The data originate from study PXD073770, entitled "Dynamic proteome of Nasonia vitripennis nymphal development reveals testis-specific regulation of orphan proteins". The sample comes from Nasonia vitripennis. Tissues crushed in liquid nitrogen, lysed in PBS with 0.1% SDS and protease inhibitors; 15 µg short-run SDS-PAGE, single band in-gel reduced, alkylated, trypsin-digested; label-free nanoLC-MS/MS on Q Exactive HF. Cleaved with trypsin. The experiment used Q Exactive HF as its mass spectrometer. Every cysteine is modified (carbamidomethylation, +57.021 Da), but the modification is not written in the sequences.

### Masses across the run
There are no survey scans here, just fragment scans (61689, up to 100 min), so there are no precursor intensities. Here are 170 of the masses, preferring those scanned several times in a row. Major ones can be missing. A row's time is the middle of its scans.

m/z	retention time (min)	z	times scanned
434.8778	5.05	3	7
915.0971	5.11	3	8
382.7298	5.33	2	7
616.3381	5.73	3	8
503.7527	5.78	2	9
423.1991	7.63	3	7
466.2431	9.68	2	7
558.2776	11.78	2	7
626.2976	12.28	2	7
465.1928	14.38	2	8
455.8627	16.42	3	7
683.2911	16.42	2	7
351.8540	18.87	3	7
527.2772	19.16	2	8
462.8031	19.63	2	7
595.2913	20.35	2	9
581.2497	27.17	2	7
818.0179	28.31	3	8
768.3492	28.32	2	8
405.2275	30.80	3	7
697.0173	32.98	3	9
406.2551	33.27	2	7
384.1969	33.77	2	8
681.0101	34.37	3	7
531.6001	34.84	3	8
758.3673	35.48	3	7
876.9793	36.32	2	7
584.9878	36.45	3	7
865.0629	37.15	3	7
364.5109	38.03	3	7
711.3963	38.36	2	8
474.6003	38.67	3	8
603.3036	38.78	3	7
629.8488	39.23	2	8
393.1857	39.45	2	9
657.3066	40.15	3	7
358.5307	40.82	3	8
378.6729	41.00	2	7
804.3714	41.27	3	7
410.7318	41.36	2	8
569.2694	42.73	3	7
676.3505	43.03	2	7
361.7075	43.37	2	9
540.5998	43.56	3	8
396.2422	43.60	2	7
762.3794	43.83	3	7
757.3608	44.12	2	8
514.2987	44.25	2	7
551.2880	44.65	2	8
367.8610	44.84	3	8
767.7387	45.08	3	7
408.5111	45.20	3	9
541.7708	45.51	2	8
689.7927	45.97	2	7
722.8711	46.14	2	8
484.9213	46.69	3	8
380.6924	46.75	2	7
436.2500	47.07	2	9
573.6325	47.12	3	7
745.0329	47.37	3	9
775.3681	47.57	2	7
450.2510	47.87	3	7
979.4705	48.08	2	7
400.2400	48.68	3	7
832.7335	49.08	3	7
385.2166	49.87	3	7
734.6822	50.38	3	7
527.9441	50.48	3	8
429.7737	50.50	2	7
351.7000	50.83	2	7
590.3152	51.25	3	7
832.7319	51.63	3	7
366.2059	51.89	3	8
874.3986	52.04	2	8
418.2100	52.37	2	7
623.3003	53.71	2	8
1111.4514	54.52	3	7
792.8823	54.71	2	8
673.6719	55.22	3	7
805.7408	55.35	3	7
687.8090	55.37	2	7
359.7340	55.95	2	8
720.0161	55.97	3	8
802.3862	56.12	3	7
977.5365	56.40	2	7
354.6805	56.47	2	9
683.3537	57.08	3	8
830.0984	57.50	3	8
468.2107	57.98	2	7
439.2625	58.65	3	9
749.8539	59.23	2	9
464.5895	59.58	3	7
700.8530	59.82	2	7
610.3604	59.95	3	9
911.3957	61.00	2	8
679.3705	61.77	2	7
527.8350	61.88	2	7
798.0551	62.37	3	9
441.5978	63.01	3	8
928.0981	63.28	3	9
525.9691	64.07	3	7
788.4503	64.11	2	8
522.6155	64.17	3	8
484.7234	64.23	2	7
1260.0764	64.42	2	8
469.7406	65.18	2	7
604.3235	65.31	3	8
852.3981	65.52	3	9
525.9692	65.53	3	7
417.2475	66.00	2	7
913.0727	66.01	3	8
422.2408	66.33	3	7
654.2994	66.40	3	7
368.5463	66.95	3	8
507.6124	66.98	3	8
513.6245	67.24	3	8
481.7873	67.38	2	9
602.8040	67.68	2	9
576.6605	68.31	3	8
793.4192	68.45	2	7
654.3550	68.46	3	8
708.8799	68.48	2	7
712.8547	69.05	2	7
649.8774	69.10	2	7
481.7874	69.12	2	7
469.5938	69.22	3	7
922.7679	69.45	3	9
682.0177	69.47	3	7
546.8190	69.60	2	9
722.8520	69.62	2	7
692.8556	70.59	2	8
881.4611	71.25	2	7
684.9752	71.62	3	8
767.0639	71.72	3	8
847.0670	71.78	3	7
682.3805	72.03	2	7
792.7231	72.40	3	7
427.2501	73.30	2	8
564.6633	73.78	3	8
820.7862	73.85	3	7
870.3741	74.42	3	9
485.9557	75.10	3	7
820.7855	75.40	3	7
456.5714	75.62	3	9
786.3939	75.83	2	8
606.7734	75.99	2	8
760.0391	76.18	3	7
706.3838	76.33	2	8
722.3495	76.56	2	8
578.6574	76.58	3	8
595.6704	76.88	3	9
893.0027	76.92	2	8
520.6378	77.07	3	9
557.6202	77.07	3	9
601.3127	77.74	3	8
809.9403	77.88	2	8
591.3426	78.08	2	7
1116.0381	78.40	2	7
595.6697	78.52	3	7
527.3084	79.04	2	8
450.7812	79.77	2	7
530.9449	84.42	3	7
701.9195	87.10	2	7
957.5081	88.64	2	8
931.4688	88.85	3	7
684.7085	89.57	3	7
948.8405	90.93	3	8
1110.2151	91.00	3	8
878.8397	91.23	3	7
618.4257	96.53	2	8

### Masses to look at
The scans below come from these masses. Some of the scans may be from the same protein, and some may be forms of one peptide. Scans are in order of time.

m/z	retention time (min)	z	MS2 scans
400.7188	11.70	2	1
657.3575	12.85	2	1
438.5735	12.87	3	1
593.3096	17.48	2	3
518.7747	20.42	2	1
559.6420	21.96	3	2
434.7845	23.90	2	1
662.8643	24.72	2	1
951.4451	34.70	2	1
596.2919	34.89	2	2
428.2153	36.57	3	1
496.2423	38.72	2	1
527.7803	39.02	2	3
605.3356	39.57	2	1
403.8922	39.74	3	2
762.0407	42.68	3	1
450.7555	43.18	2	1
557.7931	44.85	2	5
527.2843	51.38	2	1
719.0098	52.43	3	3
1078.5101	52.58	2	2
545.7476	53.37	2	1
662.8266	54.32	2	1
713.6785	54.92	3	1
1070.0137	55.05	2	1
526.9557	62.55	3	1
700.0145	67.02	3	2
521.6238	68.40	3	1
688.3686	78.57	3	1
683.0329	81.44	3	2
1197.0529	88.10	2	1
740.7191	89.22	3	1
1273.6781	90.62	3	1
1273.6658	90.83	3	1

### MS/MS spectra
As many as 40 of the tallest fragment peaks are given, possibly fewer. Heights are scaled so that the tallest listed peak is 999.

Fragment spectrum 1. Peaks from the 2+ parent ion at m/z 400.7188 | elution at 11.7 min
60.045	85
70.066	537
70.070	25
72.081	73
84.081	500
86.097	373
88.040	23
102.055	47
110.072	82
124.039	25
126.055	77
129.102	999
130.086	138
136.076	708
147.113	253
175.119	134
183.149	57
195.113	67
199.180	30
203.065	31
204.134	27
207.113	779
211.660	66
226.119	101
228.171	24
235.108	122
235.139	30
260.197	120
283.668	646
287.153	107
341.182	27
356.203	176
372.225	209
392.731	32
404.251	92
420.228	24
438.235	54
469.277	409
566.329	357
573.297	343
Match: AYPPPQK [low]
Source protein: Tyrosine--tRNA ligase (A0A7M7QIR2), if the peptide is right
Interpreted peaks: y1-H2O 129.102, a2 207.113, Imm-Y 136.076, y5²⁺ 283.668, Imm-P 70.066, Imm-K-NH3 84.081, y4 469.277, y5 566.329, y1 147.113, y3 372.225, y1-NH3 130.086, b2 235.108, internal PQ 226.119, internal PP 195.113, y4²⁺ 235.139

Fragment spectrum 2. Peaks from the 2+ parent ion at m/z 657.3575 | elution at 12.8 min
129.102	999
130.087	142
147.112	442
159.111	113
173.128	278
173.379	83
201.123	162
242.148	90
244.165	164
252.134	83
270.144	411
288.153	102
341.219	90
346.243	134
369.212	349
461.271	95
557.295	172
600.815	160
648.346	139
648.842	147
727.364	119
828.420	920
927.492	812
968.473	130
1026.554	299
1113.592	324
Match: LSSVVTEHDAKK [high]
Source protein: Tyrosine--tRNA ligase (A0A7M7QIR2)
Interpreted peaks: y1-H2O 129.102, y7 828.420, y8 927.492, y1 147.112, b3-H2O 270.144, b4-H2O 369.212, y10 1113.592, y9 1026.554, a2 173.128, y10²⁺ 557.295, b2 201.123, y11²⁺ 600.815, prec-NH3²⁺ 648.842, y1-NH3 130.087, prec-H2O²⁺ 648.346, y3 346.243, b9 968.473, y6 727.364, b3 288.153, y4 461.271

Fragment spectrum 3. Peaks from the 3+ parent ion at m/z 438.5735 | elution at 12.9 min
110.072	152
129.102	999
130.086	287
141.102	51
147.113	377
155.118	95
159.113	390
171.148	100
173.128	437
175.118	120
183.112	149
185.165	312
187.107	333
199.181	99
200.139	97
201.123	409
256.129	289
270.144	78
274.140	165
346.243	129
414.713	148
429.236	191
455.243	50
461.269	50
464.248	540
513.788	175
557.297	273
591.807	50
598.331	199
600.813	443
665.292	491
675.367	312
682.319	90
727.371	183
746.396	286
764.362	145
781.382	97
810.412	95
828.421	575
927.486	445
The same neutral mass as scan 2, in a different charge state and at about the same time. Shared peaks include scan 2's y1, y3, y4, y6, y7, y8, y10²⁺ and y11²⁺.
Match: LSSVVTEHDAKK [high]
Source protein: Tyrosine--tRNA ligase (A0A7M7QIR2)
Interpreted peaks: y1-H2O 129.102, y7 828.421, y8²⁺ 464.248, y8 927.486, y11²⁺ 600.813, a2 173.128, b2 201.123, internal SV-CO 159.113, y1 147.113, internal SV 187.107, internal SSV-H2O 256.129, y1-NH3 130.086, y10²⁺ 557.297, y5 598.331, internal VVTE 429.236, y6 727.371, y9²⁺ 513.788, internal SSV 274.140, Imm-H 110.072, b2-H2O 183.112, y7²⁺ 414.713, y3 346.243, internal AK 200.139, y7-H2O 810.412, b3-H2O 270.144, y4 461.269, y8-H2O²⁺ 455.243, y11-H2O²⁺ 591.807

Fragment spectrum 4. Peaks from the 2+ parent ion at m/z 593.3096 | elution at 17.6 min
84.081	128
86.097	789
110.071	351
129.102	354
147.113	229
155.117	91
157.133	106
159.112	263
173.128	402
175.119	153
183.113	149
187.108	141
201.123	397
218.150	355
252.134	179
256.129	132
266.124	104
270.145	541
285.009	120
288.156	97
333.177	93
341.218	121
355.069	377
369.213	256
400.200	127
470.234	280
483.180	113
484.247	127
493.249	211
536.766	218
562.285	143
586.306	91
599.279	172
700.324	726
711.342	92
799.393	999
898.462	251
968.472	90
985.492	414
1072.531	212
Relative to scan 3, the neutral mass is about 128.09 Da lighter. The peaks in common include that scan's b2 and y1. Moved by the same mass: scan 3's y3 to 218.150 (y2 here), y4 to 333.177 (y3 here), y5 to 470.234 (y4 here), y6 to 599.279 (y5 here), y7 to 700.324 (y6 here).
Match: LSSVVTEHDAK [high]
Source protein: Tyrosine--tRNA ligase (A0A7M7QIR2)
Interpreted peaks: y7 799.393, Imm-L/I 86.097, y6 700.324, b3-H2O 270.145, y9 985.492, a2 173.128, b2 201.123, y2 218.150, y1-H2O 129.102, Imm-H 110.071, y4 470.234, internal SV-CO 159.112, b4-H2O 369.213, y8 898.462, y1 147.113, y10²⁺ 536.766, y10 1072.531, y9²⁺ 493.249, y5 599.279, b2-H2O 183.113, internal SV 187.108, Imm-K-NH3 84.081, y9-H2O²⁺ 484.247, y7²⁺ 400.200, internal TEHD 483.180, b3 288.156, y3 333.177, b9 968.472

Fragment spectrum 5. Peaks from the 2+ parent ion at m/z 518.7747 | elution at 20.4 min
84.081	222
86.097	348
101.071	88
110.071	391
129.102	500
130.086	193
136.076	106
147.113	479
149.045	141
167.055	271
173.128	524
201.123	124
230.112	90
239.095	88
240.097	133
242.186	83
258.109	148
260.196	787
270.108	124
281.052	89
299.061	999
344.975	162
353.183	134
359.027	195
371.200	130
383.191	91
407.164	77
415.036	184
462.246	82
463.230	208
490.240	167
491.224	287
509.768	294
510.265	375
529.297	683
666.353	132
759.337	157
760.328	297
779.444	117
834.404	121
Match: QEIHPGDLK [high]
Source protein: Tyrosine--tRNA ligase (A0A7M7QIR2)
Interpreted peaks: y2 260.196, y5 529.297, y1-H2O 129.102, y1 147.113, Imm-H 110.071, prec-NH3²⁺ 510.265, Imm-L/I 86.097, b7-NH3 760.328, prec-H2O²⁺ 509.768, b4-NH3 491.224, Imm-K-NH3 84.081, y1-NH3 130.086, b4-H2O 490.240, b7-H2O 759.337, b2 258.109, b3-H2O 353.183, b2-H2O 240.097, y6 666.353, internal PGD 270.108, y7 779.444, internal PGDL 383.191, a2 230.112, a1 101.071, y2-H2O 242.186, internal HPGD 407.164

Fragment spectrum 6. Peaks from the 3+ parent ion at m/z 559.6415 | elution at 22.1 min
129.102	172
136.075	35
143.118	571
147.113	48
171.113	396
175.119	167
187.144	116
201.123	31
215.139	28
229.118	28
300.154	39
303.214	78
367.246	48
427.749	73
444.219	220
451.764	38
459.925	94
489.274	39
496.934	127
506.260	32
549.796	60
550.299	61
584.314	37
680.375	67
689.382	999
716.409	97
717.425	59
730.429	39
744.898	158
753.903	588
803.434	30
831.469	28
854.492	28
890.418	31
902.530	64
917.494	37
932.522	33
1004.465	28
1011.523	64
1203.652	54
Match: AVEPIRPPASSKPGDR [fairly high]
Source protein: Tyrosine--tRNA ligase (A0A7M7QIR2)
Interpreted peaks: y13²⁺ 689.382, y14²⁺ 753.903, a2 143.118, b2 171.113, y4 444.219, y1 175.119, y14-H2O²⁺ 744.898, y13³⁺ 459.925, y13-H2O²⁺ 680.375, y10 1011.523, internal PIR 367.246, b3 300.154, y11²⁺ 584.314, y10²⁺ 506.260, internal VE-CO 201.123, y15²⁺ 803.434, internal VE 229.118

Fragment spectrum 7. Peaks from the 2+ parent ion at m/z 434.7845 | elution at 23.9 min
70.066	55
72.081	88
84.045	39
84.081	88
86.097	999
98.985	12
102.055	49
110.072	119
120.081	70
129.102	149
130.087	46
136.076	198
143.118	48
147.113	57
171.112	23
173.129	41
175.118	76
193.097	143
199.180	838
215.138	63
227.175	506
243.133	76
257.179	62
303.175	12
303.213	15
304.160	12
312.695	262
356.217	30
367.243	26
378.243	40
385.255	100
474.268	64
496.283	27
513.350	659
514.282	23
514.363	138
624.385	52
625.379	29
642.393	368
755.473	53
Match: LLEPIRK [high]
Source protein: Tyrosine--tRNA ligase (A0A7M7QIR2)
Interpreted peaks: Imm-L/I 86.097, a2 199.180, y4 513.350, b2 227.175, y5 642.393, y5-H2O²⁺ 312.695, y1-H2O 129.102, Imm-K-NH3 84.081, internal LE 243.133, internal LE-CO 215.138, y4²⁺ 257.179, y1 147.113, Imm-P 70.066, y6 755.473, y5-H2O 624.385, Imm-E 102.055, y1-NH3 130.087, y6²⁺ 378.243, Imm-E-H2O 84.045, b3 356.217, internal PIR 367.243, y2 303.213

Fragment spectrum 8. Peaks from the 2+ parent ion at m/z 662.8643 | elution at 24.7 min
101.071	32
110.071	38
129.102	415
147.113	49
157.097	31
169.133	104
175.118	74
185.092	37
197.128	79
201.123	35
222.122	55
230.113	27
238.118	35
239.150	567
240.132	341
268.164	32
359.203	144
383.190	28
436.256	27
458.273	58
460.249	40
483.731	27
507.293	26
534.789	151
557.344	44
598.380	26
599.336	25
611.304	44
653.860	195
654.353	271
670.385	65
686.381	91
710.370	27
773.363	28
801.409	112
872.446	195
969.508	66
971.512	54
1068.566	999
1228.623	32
Match: QKPVADEVVPSR [high]
Source protein: Tyrosine--tRNA ligase (A0A7M7QIR2)
Interpreted peaks: y10 1068.566, b2-H2O 239.150, b2-NH3 240.132, prec-NH3²⁺ 654.353, prec-H2O²⁺ 653.860, y8 872.446, y10²⁺ 534.789, y3 359.203, y7 801.409, internal PV-CO 169.133, y6 686.381, internal PV 197.128, y1 175.118, y4 458.273, y9 971.512, y5 557.344, internal PVADEV 611.304, internal PS 185.092, a1 101.071, internal PVA 268.164, internal PS-CO 157.097, internal PVAD 383.190, b4-NH3 436.256, b5-NH3 507.293

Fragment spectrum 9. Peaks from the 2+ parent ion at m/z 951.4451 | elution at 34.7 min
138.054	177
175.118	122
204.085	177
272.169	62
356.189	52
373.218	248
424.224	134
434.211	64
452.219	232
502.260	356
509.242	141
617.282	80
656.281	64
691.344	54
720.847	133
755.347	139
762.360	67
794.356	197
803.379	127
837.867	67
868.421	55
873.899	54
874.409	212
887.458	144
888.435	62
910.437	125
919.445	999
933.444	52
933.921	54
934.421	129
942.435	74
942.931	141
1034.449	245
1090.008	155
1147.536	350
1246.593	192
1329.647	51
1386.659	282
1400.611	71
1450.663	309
Match: GVASHGM(ox)VLCASVDEPTR [high]
Source protein: Tyrosine--tRNA ligase (A0A7M7QIR2)
Interpreted peaks: prec-CH4SO²⁺ 919.445, y4 502.260, y10 1147.536, y13 1450.663, y13-CH4SO 1386.659, y3 373.218, y9 1034.449, b5 452.219, y8 874.409, y14²⁺ 794.356, y11 1246.593, b6 509.242, prec-NH3²⁺ 942.931, b8 755.347, a5 424.224, y7 803.379, y1 175.118, y5 617.282, prec-H2O²⁺ 942.435, b14 1400.611, y14-CH4SO²⁺ 762.360, y15²⁺ 837.867, b7 656.281, b5-H2O 434.211, b9 868.421, b8-CH4SO 691.344, y3-NH3 356.189

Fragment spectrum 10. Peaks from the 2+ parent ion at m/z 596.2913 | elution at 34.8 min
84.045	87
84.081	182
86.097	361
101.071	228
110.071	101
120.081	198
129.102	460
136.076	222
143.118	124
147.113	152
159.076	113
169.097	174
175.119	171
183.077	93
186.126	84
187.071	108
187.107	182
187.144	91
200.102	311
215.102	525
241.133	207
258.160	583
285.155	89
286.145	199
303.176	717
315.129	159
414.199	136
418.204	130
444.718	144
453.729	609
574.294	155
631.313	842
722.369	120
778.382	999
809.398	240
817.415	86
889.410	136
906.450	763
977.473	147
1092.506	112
Match: VDAQFGGVDQR [high]
Source protein: Tyrosine--tRNA ligase (A0A7M7QIR2)
Interpreted peaks: y7 778.382, y6 631.313, y8 906.450, y2 303.176, y8²⁺ 453.729, b2 215.102, internal AQ 200.102, Imm-Q 101.071, b3 286.145, Imm-F 120.081, a2 187.107, y1 175.119, internal DAQ 315.129, y5 574.294, y9 977.473, y8-H2O²⁺ 444.718, b9 889.410, b4 414.199, y3 418.204, internal DA-CO 159.076, y10 1092.506, internal DA 187.071, Imm-Q-NH3 84.045

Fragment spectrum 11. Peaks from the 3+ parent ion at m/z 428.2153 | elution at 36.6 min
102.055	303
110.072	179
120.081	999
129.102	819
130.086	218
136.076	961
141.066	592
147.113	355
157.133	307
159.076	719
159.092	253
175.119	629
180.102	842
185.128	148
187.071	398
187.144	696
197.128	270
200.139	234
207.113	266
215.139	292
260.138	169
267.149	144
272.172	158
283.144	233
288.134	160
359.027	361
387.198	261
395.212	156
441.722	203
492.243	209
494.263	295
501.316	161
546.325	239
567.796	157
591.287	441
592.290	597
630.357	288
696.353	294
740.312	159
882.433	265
Match: GELTWEEKYK [high]
Source protein: Tyrosine--tRNA ligase (A0A7M7QIR2)
Interpreted peaks: Imm-Y 136.076, y1-H2O 129.102, a2 159.076, b2 187.071, y1 147.113, Imm-E 102.055, y5 696.353, y6 882.433, Imm-W 159.092, y1-NH3 130.086, y7²⁺ 492.243, y6²⁺ 441.722

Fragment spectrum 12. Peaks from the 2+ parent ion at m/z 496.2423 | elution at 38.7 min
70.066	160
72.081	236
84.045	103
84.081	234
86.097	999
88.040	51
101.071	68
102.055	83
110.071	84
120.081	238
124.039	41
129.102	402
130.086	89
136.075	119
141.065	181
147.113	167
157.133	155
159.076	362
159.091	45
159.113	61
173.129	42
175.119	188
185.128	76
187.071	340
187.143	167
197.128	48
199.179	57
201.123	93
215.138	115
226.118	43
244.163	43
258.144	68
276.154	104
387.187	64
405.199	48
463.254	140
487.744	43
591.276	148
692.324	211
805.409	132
Relative to scan 11, the neutral mass is about 291.15 Da lighter. Shared peaks include scan 11's b2 and y1. Moved by the same mass: scan 11's y5 to 405.199 (y3 here), y6 to 591.276 (y4 here).
Match: GELTWEEK [high]
Source protein: Tyrosine--tRNA ligase (A0A7M7QIR2)
Interpreted peaks: Imm-L/I 86.097, y1-H2O 129.102, a2 159.076, b2 187.071, Imm-K-NH3 84.081, y5 692.324, internal LT-CO 187.143, y1 147.113, y4 591.276, y6 805.409, internal LT 215.138, y2 276.154, Imm-E-H2O 84.045, y1-NH3 130.086, Imm-E 102.055, y2-H2O 258.144, y3-H2O 387.187, internal LT-H2O 197.128, y3 405.199, Imm-W 159.091

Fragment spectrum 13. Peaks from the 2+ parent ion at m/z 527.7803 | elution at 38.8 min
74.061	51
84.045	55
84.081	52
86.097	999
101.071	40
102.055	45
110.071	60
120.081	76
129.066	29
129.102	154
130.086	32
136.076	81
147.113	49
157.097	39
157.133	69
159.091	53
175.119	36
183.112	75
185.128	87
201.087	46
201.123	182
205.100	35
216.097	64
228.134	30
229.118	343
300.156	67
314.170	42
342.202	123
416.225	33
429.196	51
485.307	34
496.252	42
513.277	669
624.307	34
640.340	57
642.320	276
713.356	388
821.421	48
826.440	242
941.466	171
Match: IDLAEPSGPR [high]
Source protein: Tyrosine--tRNA ligase (A0A7M7QIR2)
Interpreted peaks: Imm-L/I 86.097, y5 513.277, y7 713.356, b2 229.118, y6 642.320, y8 826.440, a2 201.123, y9 941.466, b3 342.202, internal LA 185.128, internal LA-CO 157.133, internal DLA 300.156, Imm-E-H2O 84.045, internal DLAE 429.196, internal AE 201.087, Imm-E 102.055, internal LAE 314.170, y5-NH3 496.252, y1 175.119, y6-H2O 624.307, y4 416.225

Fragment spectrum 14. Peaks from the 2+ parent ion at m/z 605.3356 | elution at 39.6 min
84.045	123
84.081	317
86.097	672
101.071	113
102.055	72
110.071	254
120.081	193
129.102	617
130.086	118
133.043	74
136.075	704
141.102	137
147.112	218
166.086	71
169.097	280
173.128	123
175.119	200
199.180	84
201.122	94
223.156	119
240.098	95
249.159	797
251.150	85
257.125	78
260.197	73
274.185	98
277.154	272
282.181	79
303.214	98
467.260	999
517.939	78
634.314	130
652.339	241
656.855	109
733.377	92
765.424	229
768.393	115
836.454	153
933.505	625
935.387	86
Match: YLPALGYEKR [high]
Source protein: Tyrosine--tRNA ligase (A0A7M7QIR2)
Interpreted peaks: y8²⁺ 467.260, a2 249.159, Imm-Y 136.075, Imm-L/I 86.097, y8 933.505, Imm-K-NH3 84.081, internal PA 169.097, b2 277.154, y5 652.339, y6 765.424, y1 175.119, y7 836.454, internal PA-CO 141.102, Imm-E-H2O 84.045, y2 303.214, internal LPA 282.181, Imm-E 102.055

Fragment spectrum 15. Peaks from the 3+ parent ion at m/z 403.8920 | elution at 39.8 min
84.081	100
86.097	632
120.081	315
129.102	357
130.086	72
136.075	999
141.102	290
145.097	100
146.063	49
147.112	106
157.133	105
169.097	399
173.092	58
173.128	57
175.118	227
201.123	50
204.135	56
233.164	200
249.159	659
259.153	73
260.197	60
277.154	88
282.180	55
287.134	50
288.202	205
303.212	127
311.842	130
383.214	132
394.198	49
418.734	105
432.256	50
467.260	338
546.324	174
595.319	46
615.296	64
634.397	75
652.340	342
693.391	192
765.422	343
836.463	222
The same neutral mass as scan 14, in a different charge state and at about the same time. Shared peaks include scan 14's b2, y1, y2, y5, y6, y7 and y8²⁺.
Match: YLPALGYEKR [high]
Source protein: Tyrosine--tRNA ligase (A0A7M7QIR2)
Interpreted peaks: Imm-Y 136.075, a2 249.159, Imm-L/I 86.097, internal PA 169.097, y6 765.422, y5 652.340, y8²⁺ 467.260, internal PA-CO 141.102, y1 175.118, y7 836.463, y6²⁺ 383.214, y8³⁺ 311.842, y2 303.212, y7²⁺ 418.734, Imm-K-NH3 84.081, b2 277.154, internal LPA 282.180, y3 432.256, y4 595.319

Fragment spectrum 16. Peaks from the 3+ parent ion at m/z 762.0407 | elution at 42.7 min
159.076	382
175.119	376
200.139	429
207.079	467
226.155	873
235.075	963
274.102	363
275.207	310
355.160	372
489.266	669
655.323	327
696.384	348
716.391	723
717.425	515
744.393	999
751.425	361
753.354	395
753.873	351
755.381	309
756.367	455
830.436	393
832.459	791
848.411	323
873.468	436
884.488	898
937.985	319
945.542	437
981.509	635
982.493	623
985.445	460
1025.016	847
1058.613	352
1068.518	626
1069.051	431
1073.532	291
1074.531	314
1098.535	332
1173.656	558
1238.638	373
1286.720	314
Match: M(ox)SSSEEDSKIDLLDNAASVKK selected as M+1 [high]
Source protein: Tyrosine--tRNA ligase (A0A7M7QIR2)
Interpreted peaks: b2 235.075, y19²⁺ 1025.016, y8 832.459, y18²⁺ 981.509, y20²⁺ 1068.518, y11 1173.656, y7 717.425, a2 207.079, y9 945.542, y16²⁺ 873.468, internal AS 159.076, y14²⁺ 751.425, y10 1058.613, y17²⁺ 937.985, y12 1286.720, y2 275.207

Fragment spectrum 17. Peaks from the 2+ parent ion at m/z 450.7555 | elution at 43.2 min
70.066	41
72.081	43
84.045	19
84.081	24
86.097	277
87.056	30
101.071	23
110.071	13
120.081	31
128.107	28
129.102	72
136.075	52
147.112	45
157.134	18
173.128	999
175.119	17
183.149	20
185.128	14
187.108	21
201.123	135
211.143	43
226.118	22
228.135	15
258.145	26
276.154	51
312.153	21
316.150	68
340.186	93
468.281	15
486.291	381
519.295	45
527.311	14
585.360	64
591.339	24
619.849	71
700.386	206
Match: SIDVPLEK [high]
Source protein: Tyrosine--tRNA ligase (A0A7M7QIR2)
Interpreted peaks: a2 173.128, y4 486.291, Imm-L/I 86.097, y6 700.386, b2 201.123, internal PLE 340.186, y1-H2O 129.102, b3 316.150, y5 585.360, y2 276.154, y1 147.112, Imm-V 72.081, internal PL 211.143, Imm-P 70.066, y2-H2O 258.145, Imm-K-NH3 84.081, internal DVP 312.153, internal PL-CO 183.149, Imm-E-H2O 84.045, y4-H2O 468.281

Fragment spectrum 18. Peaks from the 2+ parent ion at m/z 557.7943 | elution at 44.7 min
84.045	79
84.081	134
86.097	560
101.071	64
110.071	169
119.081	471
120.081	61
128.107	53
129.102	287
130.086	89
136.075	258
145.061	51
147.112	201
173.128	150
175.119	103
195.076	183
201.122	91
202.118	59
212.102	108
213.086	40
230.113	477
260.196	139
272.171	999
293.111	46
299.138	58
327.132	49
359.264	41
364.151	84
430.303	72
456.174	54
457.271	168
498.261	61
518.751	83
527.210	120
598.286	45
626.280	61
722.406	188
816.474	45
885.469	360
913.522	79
Match: TQYYEAVIK [high]
Source protein: Tyrosine--tRNA ligase (A0A7M7QIR2)
Interpreted peaks: Imm-L/I 86.097, b2 230.113, y7 885.469, y1-H2O 129.102, Imm-Y 136.075, y1 147.112, y6 722.406, y2 260.196, Imm-K-NH3 84.081, internal YYEA 527.210, b2-H2O 212.102, y1-NH3 130.086, internal YEA 364.151, Imm-E-H2O 84.045, y4 430.303, Imm-Q 101.071, y8-H2O²⁺ 498.261, a2 202.118, internal YY-CO 299.138, internal YYE 456.174, internal YY 327.132, internal YE 293.111, y3 359.264, b2-NH3 213.086

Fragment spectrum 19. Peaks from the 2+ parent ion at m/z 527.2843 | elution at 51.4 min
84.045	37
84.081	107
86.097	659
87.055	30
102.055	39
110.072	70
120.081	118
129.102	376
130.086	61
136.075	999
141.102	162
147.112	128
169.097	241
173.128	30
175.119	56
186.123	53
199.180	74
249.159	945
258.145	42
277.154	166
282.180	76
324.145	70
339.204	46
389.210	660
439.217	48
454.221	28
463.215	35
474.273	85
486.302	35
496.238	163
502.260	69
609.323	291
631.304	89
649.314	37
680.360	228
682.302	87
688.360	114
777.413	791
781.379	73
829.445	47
Relative to scan 15, this peptide measures about 156.10 Da lighter. Shared peaks include scan 15's b2. Shifted by that mass: that scan's y2 to 147.112 (y1 here), y4 to 439.217 (y3 here), y5 to 496.238 (y4 here), y6 to 609.323 (y5 here), y7 to 680.360 (y6 here).
Match: YLPALGYEK [high]
Source protein: Tyrosine--tRNA ligase (A0A7M7QIR2)
Interpreted peaks: Imm-Y 136.075, a2 249.159, y7 777.413, y7²⁺ 389.210, Imm-L/I 86.097, y1-H2O 129.102, y5 609.323, internal PA 169.097, y6 680.360, b2 277.154, y4 496.238, internal PA-CO 141.102, y1 147.112, Imm-K-NH3 84.081, internal PALGYE 631.304, internal LPA 282.180, y1-NH3 130.086, y3 439.217, internal PALG 339.204, y2-H2O 258.145, Imm-E 102.055, Imm-E-H2O 84.045, internal LGYE 463.215

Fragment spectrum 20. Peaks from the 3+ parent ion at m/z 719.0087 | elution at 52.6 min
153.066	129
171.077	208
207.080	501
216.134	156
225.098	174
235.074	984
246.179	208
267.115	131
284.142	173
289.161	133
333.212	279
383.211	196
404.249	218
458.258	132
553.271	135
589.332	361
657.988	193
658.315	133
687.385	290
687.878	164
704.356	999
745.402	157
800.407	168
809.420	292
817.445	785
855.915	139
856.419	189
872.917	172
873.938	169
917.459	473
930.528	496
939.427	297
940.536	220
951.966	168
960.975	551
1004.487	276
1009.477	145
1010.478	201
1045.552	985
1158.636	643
Match: M(ox)SSSEEDSKIDLLDNAASVK [high]
Source protein: Tyrosine--tRNA ligase (A0A7M7QIR2)
Interpreted peaks: y7 704.356, y10 1045.552, b2 235.074, y8 817.445, y11 1158.636, y18²⁺ 960.975, a2 207.080, y9 930.528, y17²⁺ 917.459, y6 589.332, y15²⁺ 809.420, y13²⁺ 687.385, y3 333.212, y19²⁺ 1004.487, y4 404.249, b2-CH4SO 171.077, y2 246.179, y16²⁺ 873.938, y18-H2O²⁺ 951.966, y8-NH3 800.407, internal SK 216.134, y5-NH3 458.258

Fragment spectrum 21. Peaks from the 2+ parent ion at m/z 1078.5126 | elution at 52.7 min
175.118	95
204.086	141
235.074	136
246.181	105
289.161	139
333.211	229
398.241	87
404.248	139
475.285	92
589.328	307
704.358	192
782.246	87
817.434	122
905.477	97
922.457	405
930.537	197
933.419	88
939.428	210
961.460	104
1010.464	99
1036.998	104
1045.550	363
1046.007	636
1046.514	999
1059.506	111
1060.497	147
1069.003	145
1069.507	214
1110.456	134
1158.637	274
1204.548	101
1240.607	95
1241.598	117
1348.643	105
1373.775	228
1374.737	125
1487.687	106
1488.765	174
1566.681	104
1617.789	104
Match: M(ox)SSSEEDSKIDLLDNAASVK selected as M+1 [high]
Source protein: Tyrosine--tRNA ligase (A0A7M7QIR2)
Interpreted peaks: prec-CH4SO²⁺ iso1 1046.514, prec-CH4SO²⁺ 1046.007, y10 1045.550, y6 589.328, y11 1158.637, y3 333.211, y13 1373.775, prec-H2O²⁺ iso1 1069.507, y9 930.537, y7 704.358, y14 1488.765, prec-H2O²⁺ 1069.003, y4 404.248, b2 235.074, b10 1110.456, y8 817.434, y2 246.181, b14 1566.681, y5 475.285, b7 782.246

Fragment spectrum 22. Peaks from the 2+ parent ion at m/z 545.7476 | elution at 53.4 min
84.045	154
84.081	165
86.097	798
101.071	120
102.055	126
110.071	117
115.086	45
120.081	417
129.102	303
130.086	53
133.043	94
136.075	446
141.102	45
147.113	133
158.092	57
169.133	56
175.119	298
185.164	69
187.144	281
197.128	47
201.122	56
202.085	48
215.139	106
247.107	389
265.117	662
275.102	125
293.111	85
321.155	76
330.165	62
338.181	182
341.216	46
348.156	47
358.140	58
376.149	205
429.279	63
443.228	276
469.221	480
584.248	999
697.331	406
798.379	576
Match: EYTLDMYR [high]
Source protein: Tyrosine--tRNA ligase (A0A7M7QIR2)
Interpreted peaks: y4 584.248, Imm-L/I 86.097, a2 265.117, y6 798.379, y3 469.221, Imm-Y 136.075, y5 697.331, y1 175.119, internal TL-CO 187.144, b3-H2O 376.149, y2 338.181, Imm-E-H2O 84.045, a1 102.055, b2-H2O 275.102, internal TL 215.139, b2 293.111, y2-NH3 321.155, internal TLD 330.165, y1-NH3 158.092, internal TL-H2O 197.128

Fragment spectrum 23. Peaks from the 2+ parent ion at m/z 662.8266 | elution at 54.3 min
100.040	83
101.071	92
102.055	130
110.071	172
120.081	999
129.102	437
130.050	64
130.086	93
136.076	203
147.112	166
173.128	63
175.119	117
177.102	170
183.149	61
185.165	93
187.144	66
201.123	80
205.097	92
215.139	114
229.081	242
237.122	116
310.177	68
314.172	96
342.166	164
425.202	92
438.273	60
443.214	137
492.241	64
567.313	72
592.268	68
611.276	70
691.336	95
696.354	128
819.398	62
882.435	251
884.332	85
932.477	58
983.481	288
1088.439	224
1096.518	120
Relative to scan 11, this peptide measures about 42.01 Da heavier. Recurring here: that scan's y1, y5, y6 and y7²⁺. Moved by the same mass: scan 11's b2 to 229.081.
Match: (ac)-GELTWEEKYK [high]
Source protein: Tyrosine--tRNA ligase (A0A7M7QIR2)
Interpreted peaks: y1-H2O 129.102, y7 983.481, y6 882.435, b2 229.081, Imm-Y 136.076, y1 147.112, b3 342.166, b4 443.214, Imm-E 102.055, y5 696.354, a3 314.172, y1-NH3 130.086, b4-H2O 425.202, b1 100.040, y4 567.313, b5-H2O 611.276, y2 310.177, y7²⁺ 492.241, y3 438.273

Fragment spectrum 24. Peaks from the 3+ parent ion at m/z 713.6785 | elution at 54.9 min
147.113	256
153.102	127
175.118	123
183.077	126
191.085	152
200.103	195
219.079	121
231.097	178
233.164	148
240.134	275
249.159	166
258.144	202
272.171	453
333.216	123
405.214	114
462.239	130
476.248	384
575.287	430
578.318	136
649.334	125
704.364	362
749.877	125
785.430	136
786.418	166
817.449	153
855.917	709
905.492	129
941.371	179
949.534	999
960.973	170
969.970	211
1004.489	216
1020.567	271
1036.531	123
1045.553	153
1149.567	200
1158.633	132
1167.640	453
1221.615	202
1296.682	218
Against scan 20, this peptide measures about 15.99 Da lighter. Shared peaks include scan 20's y3, y7, y8, y10, y11, y18²⁺ and y19²⁺. Moved by the same mass: scan 20's b2 to 219.079.
Match: MSSSEEDSKIDLLDNAASVK [fairly high]
Source protein: Tyrosine--tRNA ligase (A0A7M7QIR2)
Interpreted peaks: y7 704.364, y1 147.113, y19²⁺ 1004.489, y18²⁺ 960.973, y8 817.449, y10 1045.553, a2 191.085, y11 1158.633, y3 333.216, b2 219.079

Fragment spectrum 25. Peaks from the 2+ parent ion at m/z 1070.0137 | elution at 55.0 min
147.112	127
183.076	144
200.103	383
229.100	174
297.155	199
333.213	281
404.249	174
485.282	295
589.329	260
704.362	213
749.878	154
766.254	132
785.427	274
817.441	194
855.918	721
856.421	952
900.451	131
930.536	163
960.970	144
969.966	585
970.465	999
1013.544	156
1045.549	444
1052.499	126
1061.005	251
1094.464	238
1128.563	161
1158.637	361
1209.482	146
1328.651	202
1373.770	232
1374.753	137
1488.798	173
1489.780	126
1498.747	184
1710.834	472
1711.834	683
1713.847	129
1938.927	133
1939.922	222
The same neutral mass as scan 24, in a different charge state and at about the same time. Shared peaks include that scan's y1, y3, y7, y8, y10, y11 and y18²⁺.
Match: MSSSEEDSKIDLLDNAASVK [high]
Source protein: Tyrosine--tRNA ligase (A0A7M7QIR2)
Interpreted peaks: y10 1045.549, y11 1158.637, y3 333.213, y6 589.329, prec-H2O²⁺ 1061.005, b10 1094.464, y13 1373.770, y7 704.362, y8 817.441, y4 404.249, y14 1488.798, b11 1209.482, y18²⁺ 960.970, b7 766.254, y1 147.112
Probable second peptide in the scan: AQPMPDGLAEDIDKGDVNPR [z=2] - b2 200.103, b3 297.155, y4 485.282, y7 785.427, y8 900.451, y10 1128.563, y12 1328.651, y14 1498.747, y16 1710.834, y18 1938.927

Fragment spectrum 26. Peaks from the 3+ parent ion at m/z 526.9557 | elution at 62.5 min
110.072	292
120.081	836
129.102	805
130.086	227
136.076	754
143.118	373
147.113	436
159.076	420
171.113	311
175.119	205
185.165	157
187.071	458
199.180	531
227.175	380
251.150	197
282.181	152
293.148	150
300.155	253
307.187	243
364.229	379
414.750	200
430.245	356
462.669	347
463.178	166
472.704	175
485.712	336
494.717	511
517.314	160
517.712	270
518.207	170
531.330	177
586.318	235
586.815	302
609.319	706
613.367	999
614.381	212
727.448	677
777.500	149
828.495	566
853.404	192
Match: IHLMNPM(ox)IPGLAGAK [fairly high]
Source protein: Tyrosine--tRNA ligase (A0A7M7QIR2)
Interpreted peaks: y7 613.367, y1-H2O 129.102, b5 609.319, y1 147.113, Imm-H 110.072, y7²⁺ 307.187, y1-NH3 130.086, b2 251.150, b7 853.404

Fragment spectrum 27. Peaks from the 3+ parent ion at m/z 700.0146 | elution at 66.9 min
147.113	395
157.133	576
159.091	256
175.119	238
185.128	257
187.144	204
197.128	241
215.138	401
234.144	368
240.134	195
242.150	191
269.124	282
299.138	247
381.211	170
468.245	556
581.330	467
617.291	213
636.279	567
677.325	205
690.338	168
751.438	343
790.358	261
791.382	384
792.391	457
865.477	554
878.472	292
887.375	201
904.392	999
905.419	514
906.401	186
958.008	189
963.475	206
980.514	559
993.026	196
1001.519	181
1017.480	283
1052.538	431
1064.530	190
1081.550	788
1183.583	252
Match: KAFCEPGNITDNGLLSFSK [high]
Source protein: Tyrosine--tRNA ligase (A0A7M7QIR2)
Interpreted peaks: b8 904.392, y10 1081.550, b5 636.279, y9 980.514, y4 468.245, y8 865.477, y5 581.330, internal IT 215.138, y1 147.113, y2 234.144, y7 751.438, b9 1017.480, internal PGN 269.124, b7 790.358, internal IT-H2O 197.128, b11²⁺ 617.291, y9-NH3 963.475, internal IT-CO 187.144, b8-NH3 887.375, y10-NH3 1064.530, y3 381.211

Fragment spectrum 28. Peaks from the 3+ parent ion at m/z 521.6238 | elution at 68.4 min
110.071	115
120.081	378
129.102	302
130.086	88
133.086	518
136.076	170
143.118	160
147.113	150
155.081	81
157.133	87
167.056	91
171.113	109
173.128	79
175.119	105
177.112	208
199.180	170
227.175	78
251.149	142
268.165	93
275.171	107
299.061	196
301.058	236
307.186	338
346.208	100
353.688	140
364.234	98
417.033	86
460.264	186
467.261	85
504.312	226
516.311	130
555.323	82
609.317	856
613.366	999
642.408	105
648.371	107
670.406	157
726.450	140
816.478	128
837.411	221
Compared with scan 26, the neutral mass is about 16.00 Da lighter. The peaks in common include scan 26's b2, b5, y1, y7 and y7²⁺. Shifted by that mass: scan 26's b7 to 837.411.
Match: IHLMNPMIPGLAGAK [high]
Source protein: Tyrosine--tRNA ligase (A0A7M7QIR2)
Interpreted peaks: y7 613.366, b5 609.317, y7²⁺ 307.186, y1-H2O 129.102, b7 837.411, internal GL-CO 143.118, y1 147.113, b2 251.149, y8 726.450, b6²⁺ 353.688, y6 516.311, Imm-H 110.071, internal GL 171.113, y3 275.171, y4 346.208, b3 364.234, internal IPG 268.165, y1-NH3 130.086, internal PGLAGA 467.261, internal PG 155.081

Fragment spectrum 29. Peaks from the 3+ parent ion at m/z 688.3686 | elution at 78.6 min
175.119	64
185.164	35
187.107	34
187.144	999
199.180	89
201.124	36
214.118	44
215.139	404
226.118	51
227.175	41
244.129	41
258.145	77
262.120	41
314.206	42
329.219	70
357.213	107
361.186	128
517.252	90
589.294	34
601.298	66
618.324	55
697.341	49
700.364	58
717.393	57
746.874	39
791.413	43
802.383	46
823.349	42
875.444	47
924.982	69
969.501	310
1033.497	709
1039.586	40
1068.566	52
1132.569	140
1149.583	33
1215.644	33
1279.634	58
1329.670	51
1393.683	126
Match: TIVSGLVNFVPIEEM(ox)KDR [high]
Source protein: Tyrosine--tRNA ligase (A0A7M7QIR2)
Interpreted peaks: a2 187.144, y8 1033.497, b2 215.139, y8-CH4SO 969.501, y9 1132.569, internal VNF 361.186, y11 1393.683, internal IVSG 357.213, y8²⁺ 517.252, internal SGL 258.145, y16²⁺ 924.982, y1 175.119, y10 1279.634, y9-CH4SO 1068.566, y11-CH4SO 1329.670, y11²⁺ 697.341, y15²⁺ 875.444, internal VN 214.118, b3 314.206, internal KD 244.129, internal NF 262.120, y12²⁺ 746.874, internal VS 187.107

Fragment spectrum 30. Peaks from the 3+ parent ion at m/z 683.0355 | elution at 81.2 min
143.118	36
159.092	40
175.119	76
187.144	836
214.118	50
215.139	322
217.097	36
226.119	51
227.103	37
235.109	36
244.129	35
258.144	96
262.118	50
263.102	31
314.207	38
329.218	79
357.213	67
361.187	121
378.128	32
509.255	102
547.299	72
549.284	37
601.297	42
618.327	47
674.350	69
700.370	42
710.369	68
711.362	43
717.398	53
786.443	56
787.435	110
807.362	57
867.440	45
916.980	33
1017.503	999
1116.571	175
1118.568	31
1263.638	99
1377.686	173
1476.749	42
Relative to scan 29, this peptide measures about 16.00 Da lighter. The peaks in common include scan 29's b2, b3 and y1. Moved by the same mass, divided by the ion's charge: scan 29's y8 to 1017.503, y8²⁺ to 509.255, y9 to 1116.571, y10 to 1263.638, y11 to 1377.686.
Match: TIVSGLVNFVPIEEMKDR [high]
Source protein: Tyrosine--tRNA ligase (A0A7M7QIR2)
Interpreted peaks: y8 1017.503, a2 187.144, b2 215.139, y9 1116.571, y11 1377.686, internal VNF 361.187, y8²⁺ 509.255, y10 1263.638, internal SGL 258.144, y1 175.119, internal IVSG 357.213, y6 807.362, internal VN 214.118, internal NF 262.118, y15²⁺ 867.440, y12 1476.749, b3 314.207, y4 549.284, internal KD 244.129, y16²⁺ 916.980

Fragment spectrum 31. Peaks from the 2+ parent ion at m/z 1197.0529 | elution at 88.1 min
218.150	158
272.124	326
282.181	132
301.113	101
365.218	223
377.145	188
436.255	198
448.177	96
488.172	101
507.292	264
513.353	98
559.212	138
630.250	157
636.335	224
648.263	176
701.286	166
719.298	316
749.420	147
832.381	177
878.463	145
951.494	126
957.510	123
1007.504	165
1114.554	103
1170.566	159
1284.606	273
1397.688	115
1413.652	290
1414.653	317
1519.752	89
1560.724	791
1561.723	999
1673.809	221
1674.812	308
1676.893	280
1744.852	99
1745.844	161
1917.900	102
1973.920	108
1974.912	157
Match: AAEFGGDAIFENYEELEAAFAK selected as M+1 [high]
Source protein: Tyrosine--tRNA ligase (A0A7M7QIR2)
Interpreted peaks: y13 iso1 1561.723, y13 1560.724, b3 272.124, y12 iso1 1414.653, b8 719.298, y14 iso1 1674.812, y12 1413.652, y11 1284.606, y5 507.292, y6 636.335, y3 365.218, y14 1673.809, y4 436.255, internal FGGD 377.145, b9 832.381, b7 648.263, b8-H2O 701.286, y9 1007.504, y15 iso1 1745.844, y10 1170.566, y2 218.150, b7-H2O 630.250, y18 iso1 1974.912, y7 749.420, y8 878.463, y18 1973.920, internal GGDA 301.113, y15 1744.852

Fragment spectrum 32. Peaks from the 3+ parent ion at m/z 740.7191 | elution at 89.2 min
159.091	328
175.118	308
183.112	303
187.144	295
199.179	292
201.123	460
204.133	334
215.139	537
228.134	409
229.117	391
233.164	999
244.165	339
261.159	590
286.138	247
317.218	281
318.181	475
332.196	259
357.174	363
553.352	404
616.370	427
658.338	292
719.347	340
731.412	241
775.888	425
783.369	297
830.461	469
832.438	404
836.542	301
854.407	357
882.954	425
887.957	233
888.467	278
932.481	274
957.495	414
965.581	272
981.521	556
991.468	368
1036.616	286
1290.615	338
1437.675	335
Match: AGVEVTILFADLHAYLDNMK [high]
Source protein: Tyrosine--tRNA ligase (A0A7M7QIR2)
Interpreted peaks: y15²⁺ 882.954, y13²⁺ 775.888, b3 228.134, y14²⁺ 832.438, y8 991.468, b4 357.174, y7 854.407, y12²⁺ 719.347, y11 1290.615, y12 1437.675, y6 783.369, y16²⁺ 932.481, internal LFA 332.196, internal GVE 286.138
Probable second peptide in the scan: LFGIQGFCKDLLDVADILGK [z=3] - y2 204.133, b2 261.159, y3 317.218, b3 318.181, y6 616.370, y8 830.461

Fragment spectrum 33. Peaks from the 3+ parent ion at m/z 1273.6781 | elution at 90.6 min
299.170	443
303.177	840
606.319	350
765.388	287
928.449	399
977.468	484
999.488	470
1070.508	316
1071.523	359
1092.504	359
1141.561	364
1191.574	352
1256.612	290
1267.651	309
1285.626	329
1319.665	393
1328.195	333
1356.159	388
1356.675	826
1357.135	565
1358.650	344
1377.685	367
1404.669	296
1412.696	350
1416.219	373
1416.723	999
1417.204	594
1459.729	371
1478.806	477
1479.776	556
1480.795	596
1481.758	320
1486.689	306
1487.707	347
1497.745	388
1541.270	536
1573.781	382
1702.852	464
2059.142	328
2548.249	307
Match: QVANPLLSGLLYPGLQALDEEYLKVDAQFGGVDQR selected as M+2 [medium]; or QVAN(deam)PLLSGLLYPGLQALDEEYLKVDAQFGGVDQR selected as M+1 [very low]
A deamidated peptide is hard to tell from a heavier isotope of the unmodified one.
Source protein: Tyrosine--tRNA ligase (A0A7M7QIR2)
Interpreted peaks, assuming the first: y2 303.177, y28²⁺ 1541.270, y9 977.468, y31²⁺ 1702.852, b3 299.170, y12 1319.665, y24²⁺ 1356.159, y27²⁺ 1497.745, y10 1092.504, y11 1191.574, y25²⁺ 1412.696, b6-NH3 606.319, y23 2548.249

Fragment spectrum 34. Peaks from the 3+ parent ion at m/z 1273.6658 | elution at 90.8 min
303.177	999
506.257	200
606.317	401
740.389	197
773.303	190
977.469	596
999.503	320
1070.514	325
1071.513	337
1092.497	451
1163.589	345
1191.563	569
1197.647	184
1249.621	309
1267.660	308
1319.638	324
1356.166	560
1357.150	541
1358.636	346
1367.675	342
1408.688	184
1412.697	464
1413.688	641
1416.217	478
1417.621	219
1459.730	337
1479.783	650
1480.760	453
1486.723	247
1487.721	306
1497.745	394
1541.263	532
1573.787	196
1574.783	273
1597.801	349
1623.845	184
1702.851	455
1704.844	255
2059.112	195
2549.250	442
Match: QVANPLLSGLLYPGLQALDEEYLKVDAQFGGVDQR selected as M+2 [low]; or QVAN(deam)PLLSGLLYPGLQALDEEYLKVDAQFGGVDQR selected as M+1 [very low]; or Q(deam)VANPLLSGLLYPGLQALDEEYLKVDAQFGGVDQR selected as M+1 [very low]
A deamidated peptide is hard to tell from a heavier isotope of the unmodified one.
Source protein: Tyrosine--tRNA ligase (A0A7M7QIR2)
Interpreted peaks, assuming the first: y2 303.177, y9 977.469, y11 1191.563, y24²⁺ 1356.166, y28²⁺ 1541.263, y25²⁺ 1412.697, y10 1092.497, b6-NH3 606.317, y27²⁺ 1497.745, y29²⁺ 1597.801

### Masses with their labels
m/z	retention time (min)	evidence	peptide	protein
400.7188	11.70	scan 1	AYPPPQK (uncertain)	Tyrosine--tRNA ligase (A0A7M7QIR2), if the peptide is right
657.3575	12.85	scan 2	LSSVVTEHDAKK	Tyrosine--tRNA ligase (A0A7M7QIR2)
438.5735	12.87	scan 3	LSSVVTEHDAKK	Tyrosine--tRNA ligase (A0A7M7QIR2)
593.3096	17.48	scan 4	LSSVVTEHDAK	Tyrosine--tRNA ligase (A0A7M7QIR2)
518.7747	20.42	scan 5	QEIHPGDLK	Tyrosine--tRNA ligase (A0A7M7QIR2)
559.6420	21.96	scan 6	AVEPIRPPASSKPGDR	Tyrosine--tRNA ligase (A0A7M7QIR2)
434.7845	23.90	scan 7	LLEPIRK	Tyrosine--tRNA ligase (A0A7M7QIR2)
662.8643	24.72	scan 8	QKPVADEVVPSR	Tyrosine--tRNA ligase (A0A7M7QIR2)
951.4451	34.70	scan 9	GVASHGM(ox)VLCASVDEPTR	Tyrosine--tRNA ligase (A0A7M7QIR2)
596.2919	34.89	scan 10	VDAQFGGVDQR	Tyrosine--tRNA ligase (A0A7M7QIR2)
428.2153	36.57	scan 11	GELTWEEKYK	Tyrosine--tRNA ligase (A0A7M7QIR2)
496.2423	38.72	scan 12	GELTWEEK	Tyrosine--tRNA ligase (A0A7M7QIR2)
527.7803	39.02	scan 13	IDLAEPSGPR	Tyrosine--tRNA ligase (A0A7M7QIR2)
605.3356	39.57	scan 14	YLPALGYEKR	Tyrosine--tRNA ligase (A0A7M7QIR2)
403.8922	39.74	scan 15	YLPALGYEKR	Tyrosine--tRNA ligase (A0A7M7QIR2)
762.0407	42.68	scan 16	M(ox)SSSEEDSKIDLLDNAASVKK selected as M+1	Tyrosine--tRNA ligase (A0A7M7QIR2)
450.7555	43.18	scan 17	SIDVPLEK	Tyrosine--tRNA ligase (A0A7M7QIR2)
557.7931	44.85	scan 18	TQYYEAVIK	Tyrosine--tRNA ligase (A0A7M7QIR2)
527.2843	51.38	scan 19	YLPALGYEK	Tyrosine--tRNA ligase (A0A7M7QIR2)
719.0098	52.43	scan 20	M(ox)SSSEEDSKIDLLDNAASVK	Tyrosine--tRNA ligase (A0A7M7QIR2)
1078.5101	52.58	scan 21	M(ox)SSSEEDSKIDLLDNAASVK selected as M+1	Tyrosine--tRNA ligase (A0A7M7QIR2)
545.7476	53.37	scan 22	EYTLDMYR	Tyrosine--tRNA ligase (A0A7M7QIR2)
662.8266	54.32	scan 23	(ac)-GELTWEEKYK	Tyrosine--tRNA ligase (A0A7M7QIR2)
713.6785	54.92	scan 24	MSSSEEDSKIDLLDNAASVK	Tyrosine--tRNA ligase (A0A7M7QIR2)
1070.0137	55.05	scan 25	MSSSEEDSKIDLLDNAASVK	Tyrosine--tRNA ligase (A0A7M7QIR2)
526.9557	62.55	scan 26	IHLMNPM(ox)IPGLAGAK	Tyrosine--tRNA ligase (A0A7M7QIR2)
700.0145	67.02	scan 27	KAFCEPGNITDNGLLSFSK	Tyrosine--tRNA ligase (A0A7M7QIR2)
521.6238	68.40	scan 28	IHLMNPMIPGLAGAK	Tyrosine--tRNA ligase (A0A7M7QIR2)
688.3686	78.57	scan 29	TIVSGLVNFVPIEEM(ox)KDR	Tyrosine--tRNA ligase (A0A7M7QIR2)
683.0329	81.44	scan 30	TIVSGLVNFVPIEEMKDR	Tyrosine--tRNA ligase (A0A7M7QIR2)
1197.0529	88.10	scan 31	AAEFGGDAIFENYEELEAAFAK selected as M+1	Tyrosine--tRNA ligase (A0A7M7QIR2)
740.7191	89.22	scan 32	AGVEVTILFADLHAYLDNMK	Tyrosine--tRNA ligase (A0A7M7QIR2)
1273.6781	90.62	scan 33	QVANPLLSGLLYPGLQALDEEYLKVDAQFGGVDQR selected as M+2 (uncertain)	Tyrosine--tRNA ligase (A0A7M7QIR2)
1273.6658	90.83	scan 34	QVANPLLSGLLYPGLQALDEEYLKVDAQFGGVDQR selected as M+2 (uncertain)	Tyrosine--tRNA ligase (A0A7M7QIR2)

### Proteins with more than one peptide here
- Scans 2, 3, 4, 5, 6, 7, 8, 9, 10, 11, 12, 13, 14, 15, 16, 17, 18, 19, 20, 21, 22, 23, 24, 25, 26, 27, 28, 29, 30, 31, 32, 33 and 34: 24 peptides of Tyrosine--tRNA ligase (A0A7M7QIR2). These scans cover residues 60-69, 122-141, 151-159, 164-171, 185-204, 212-246, 255-300, 304-322, 340-370, 380-386, 408-419, 444-471 and 486-519 of its 582 residues. Scan 1 may belong here too.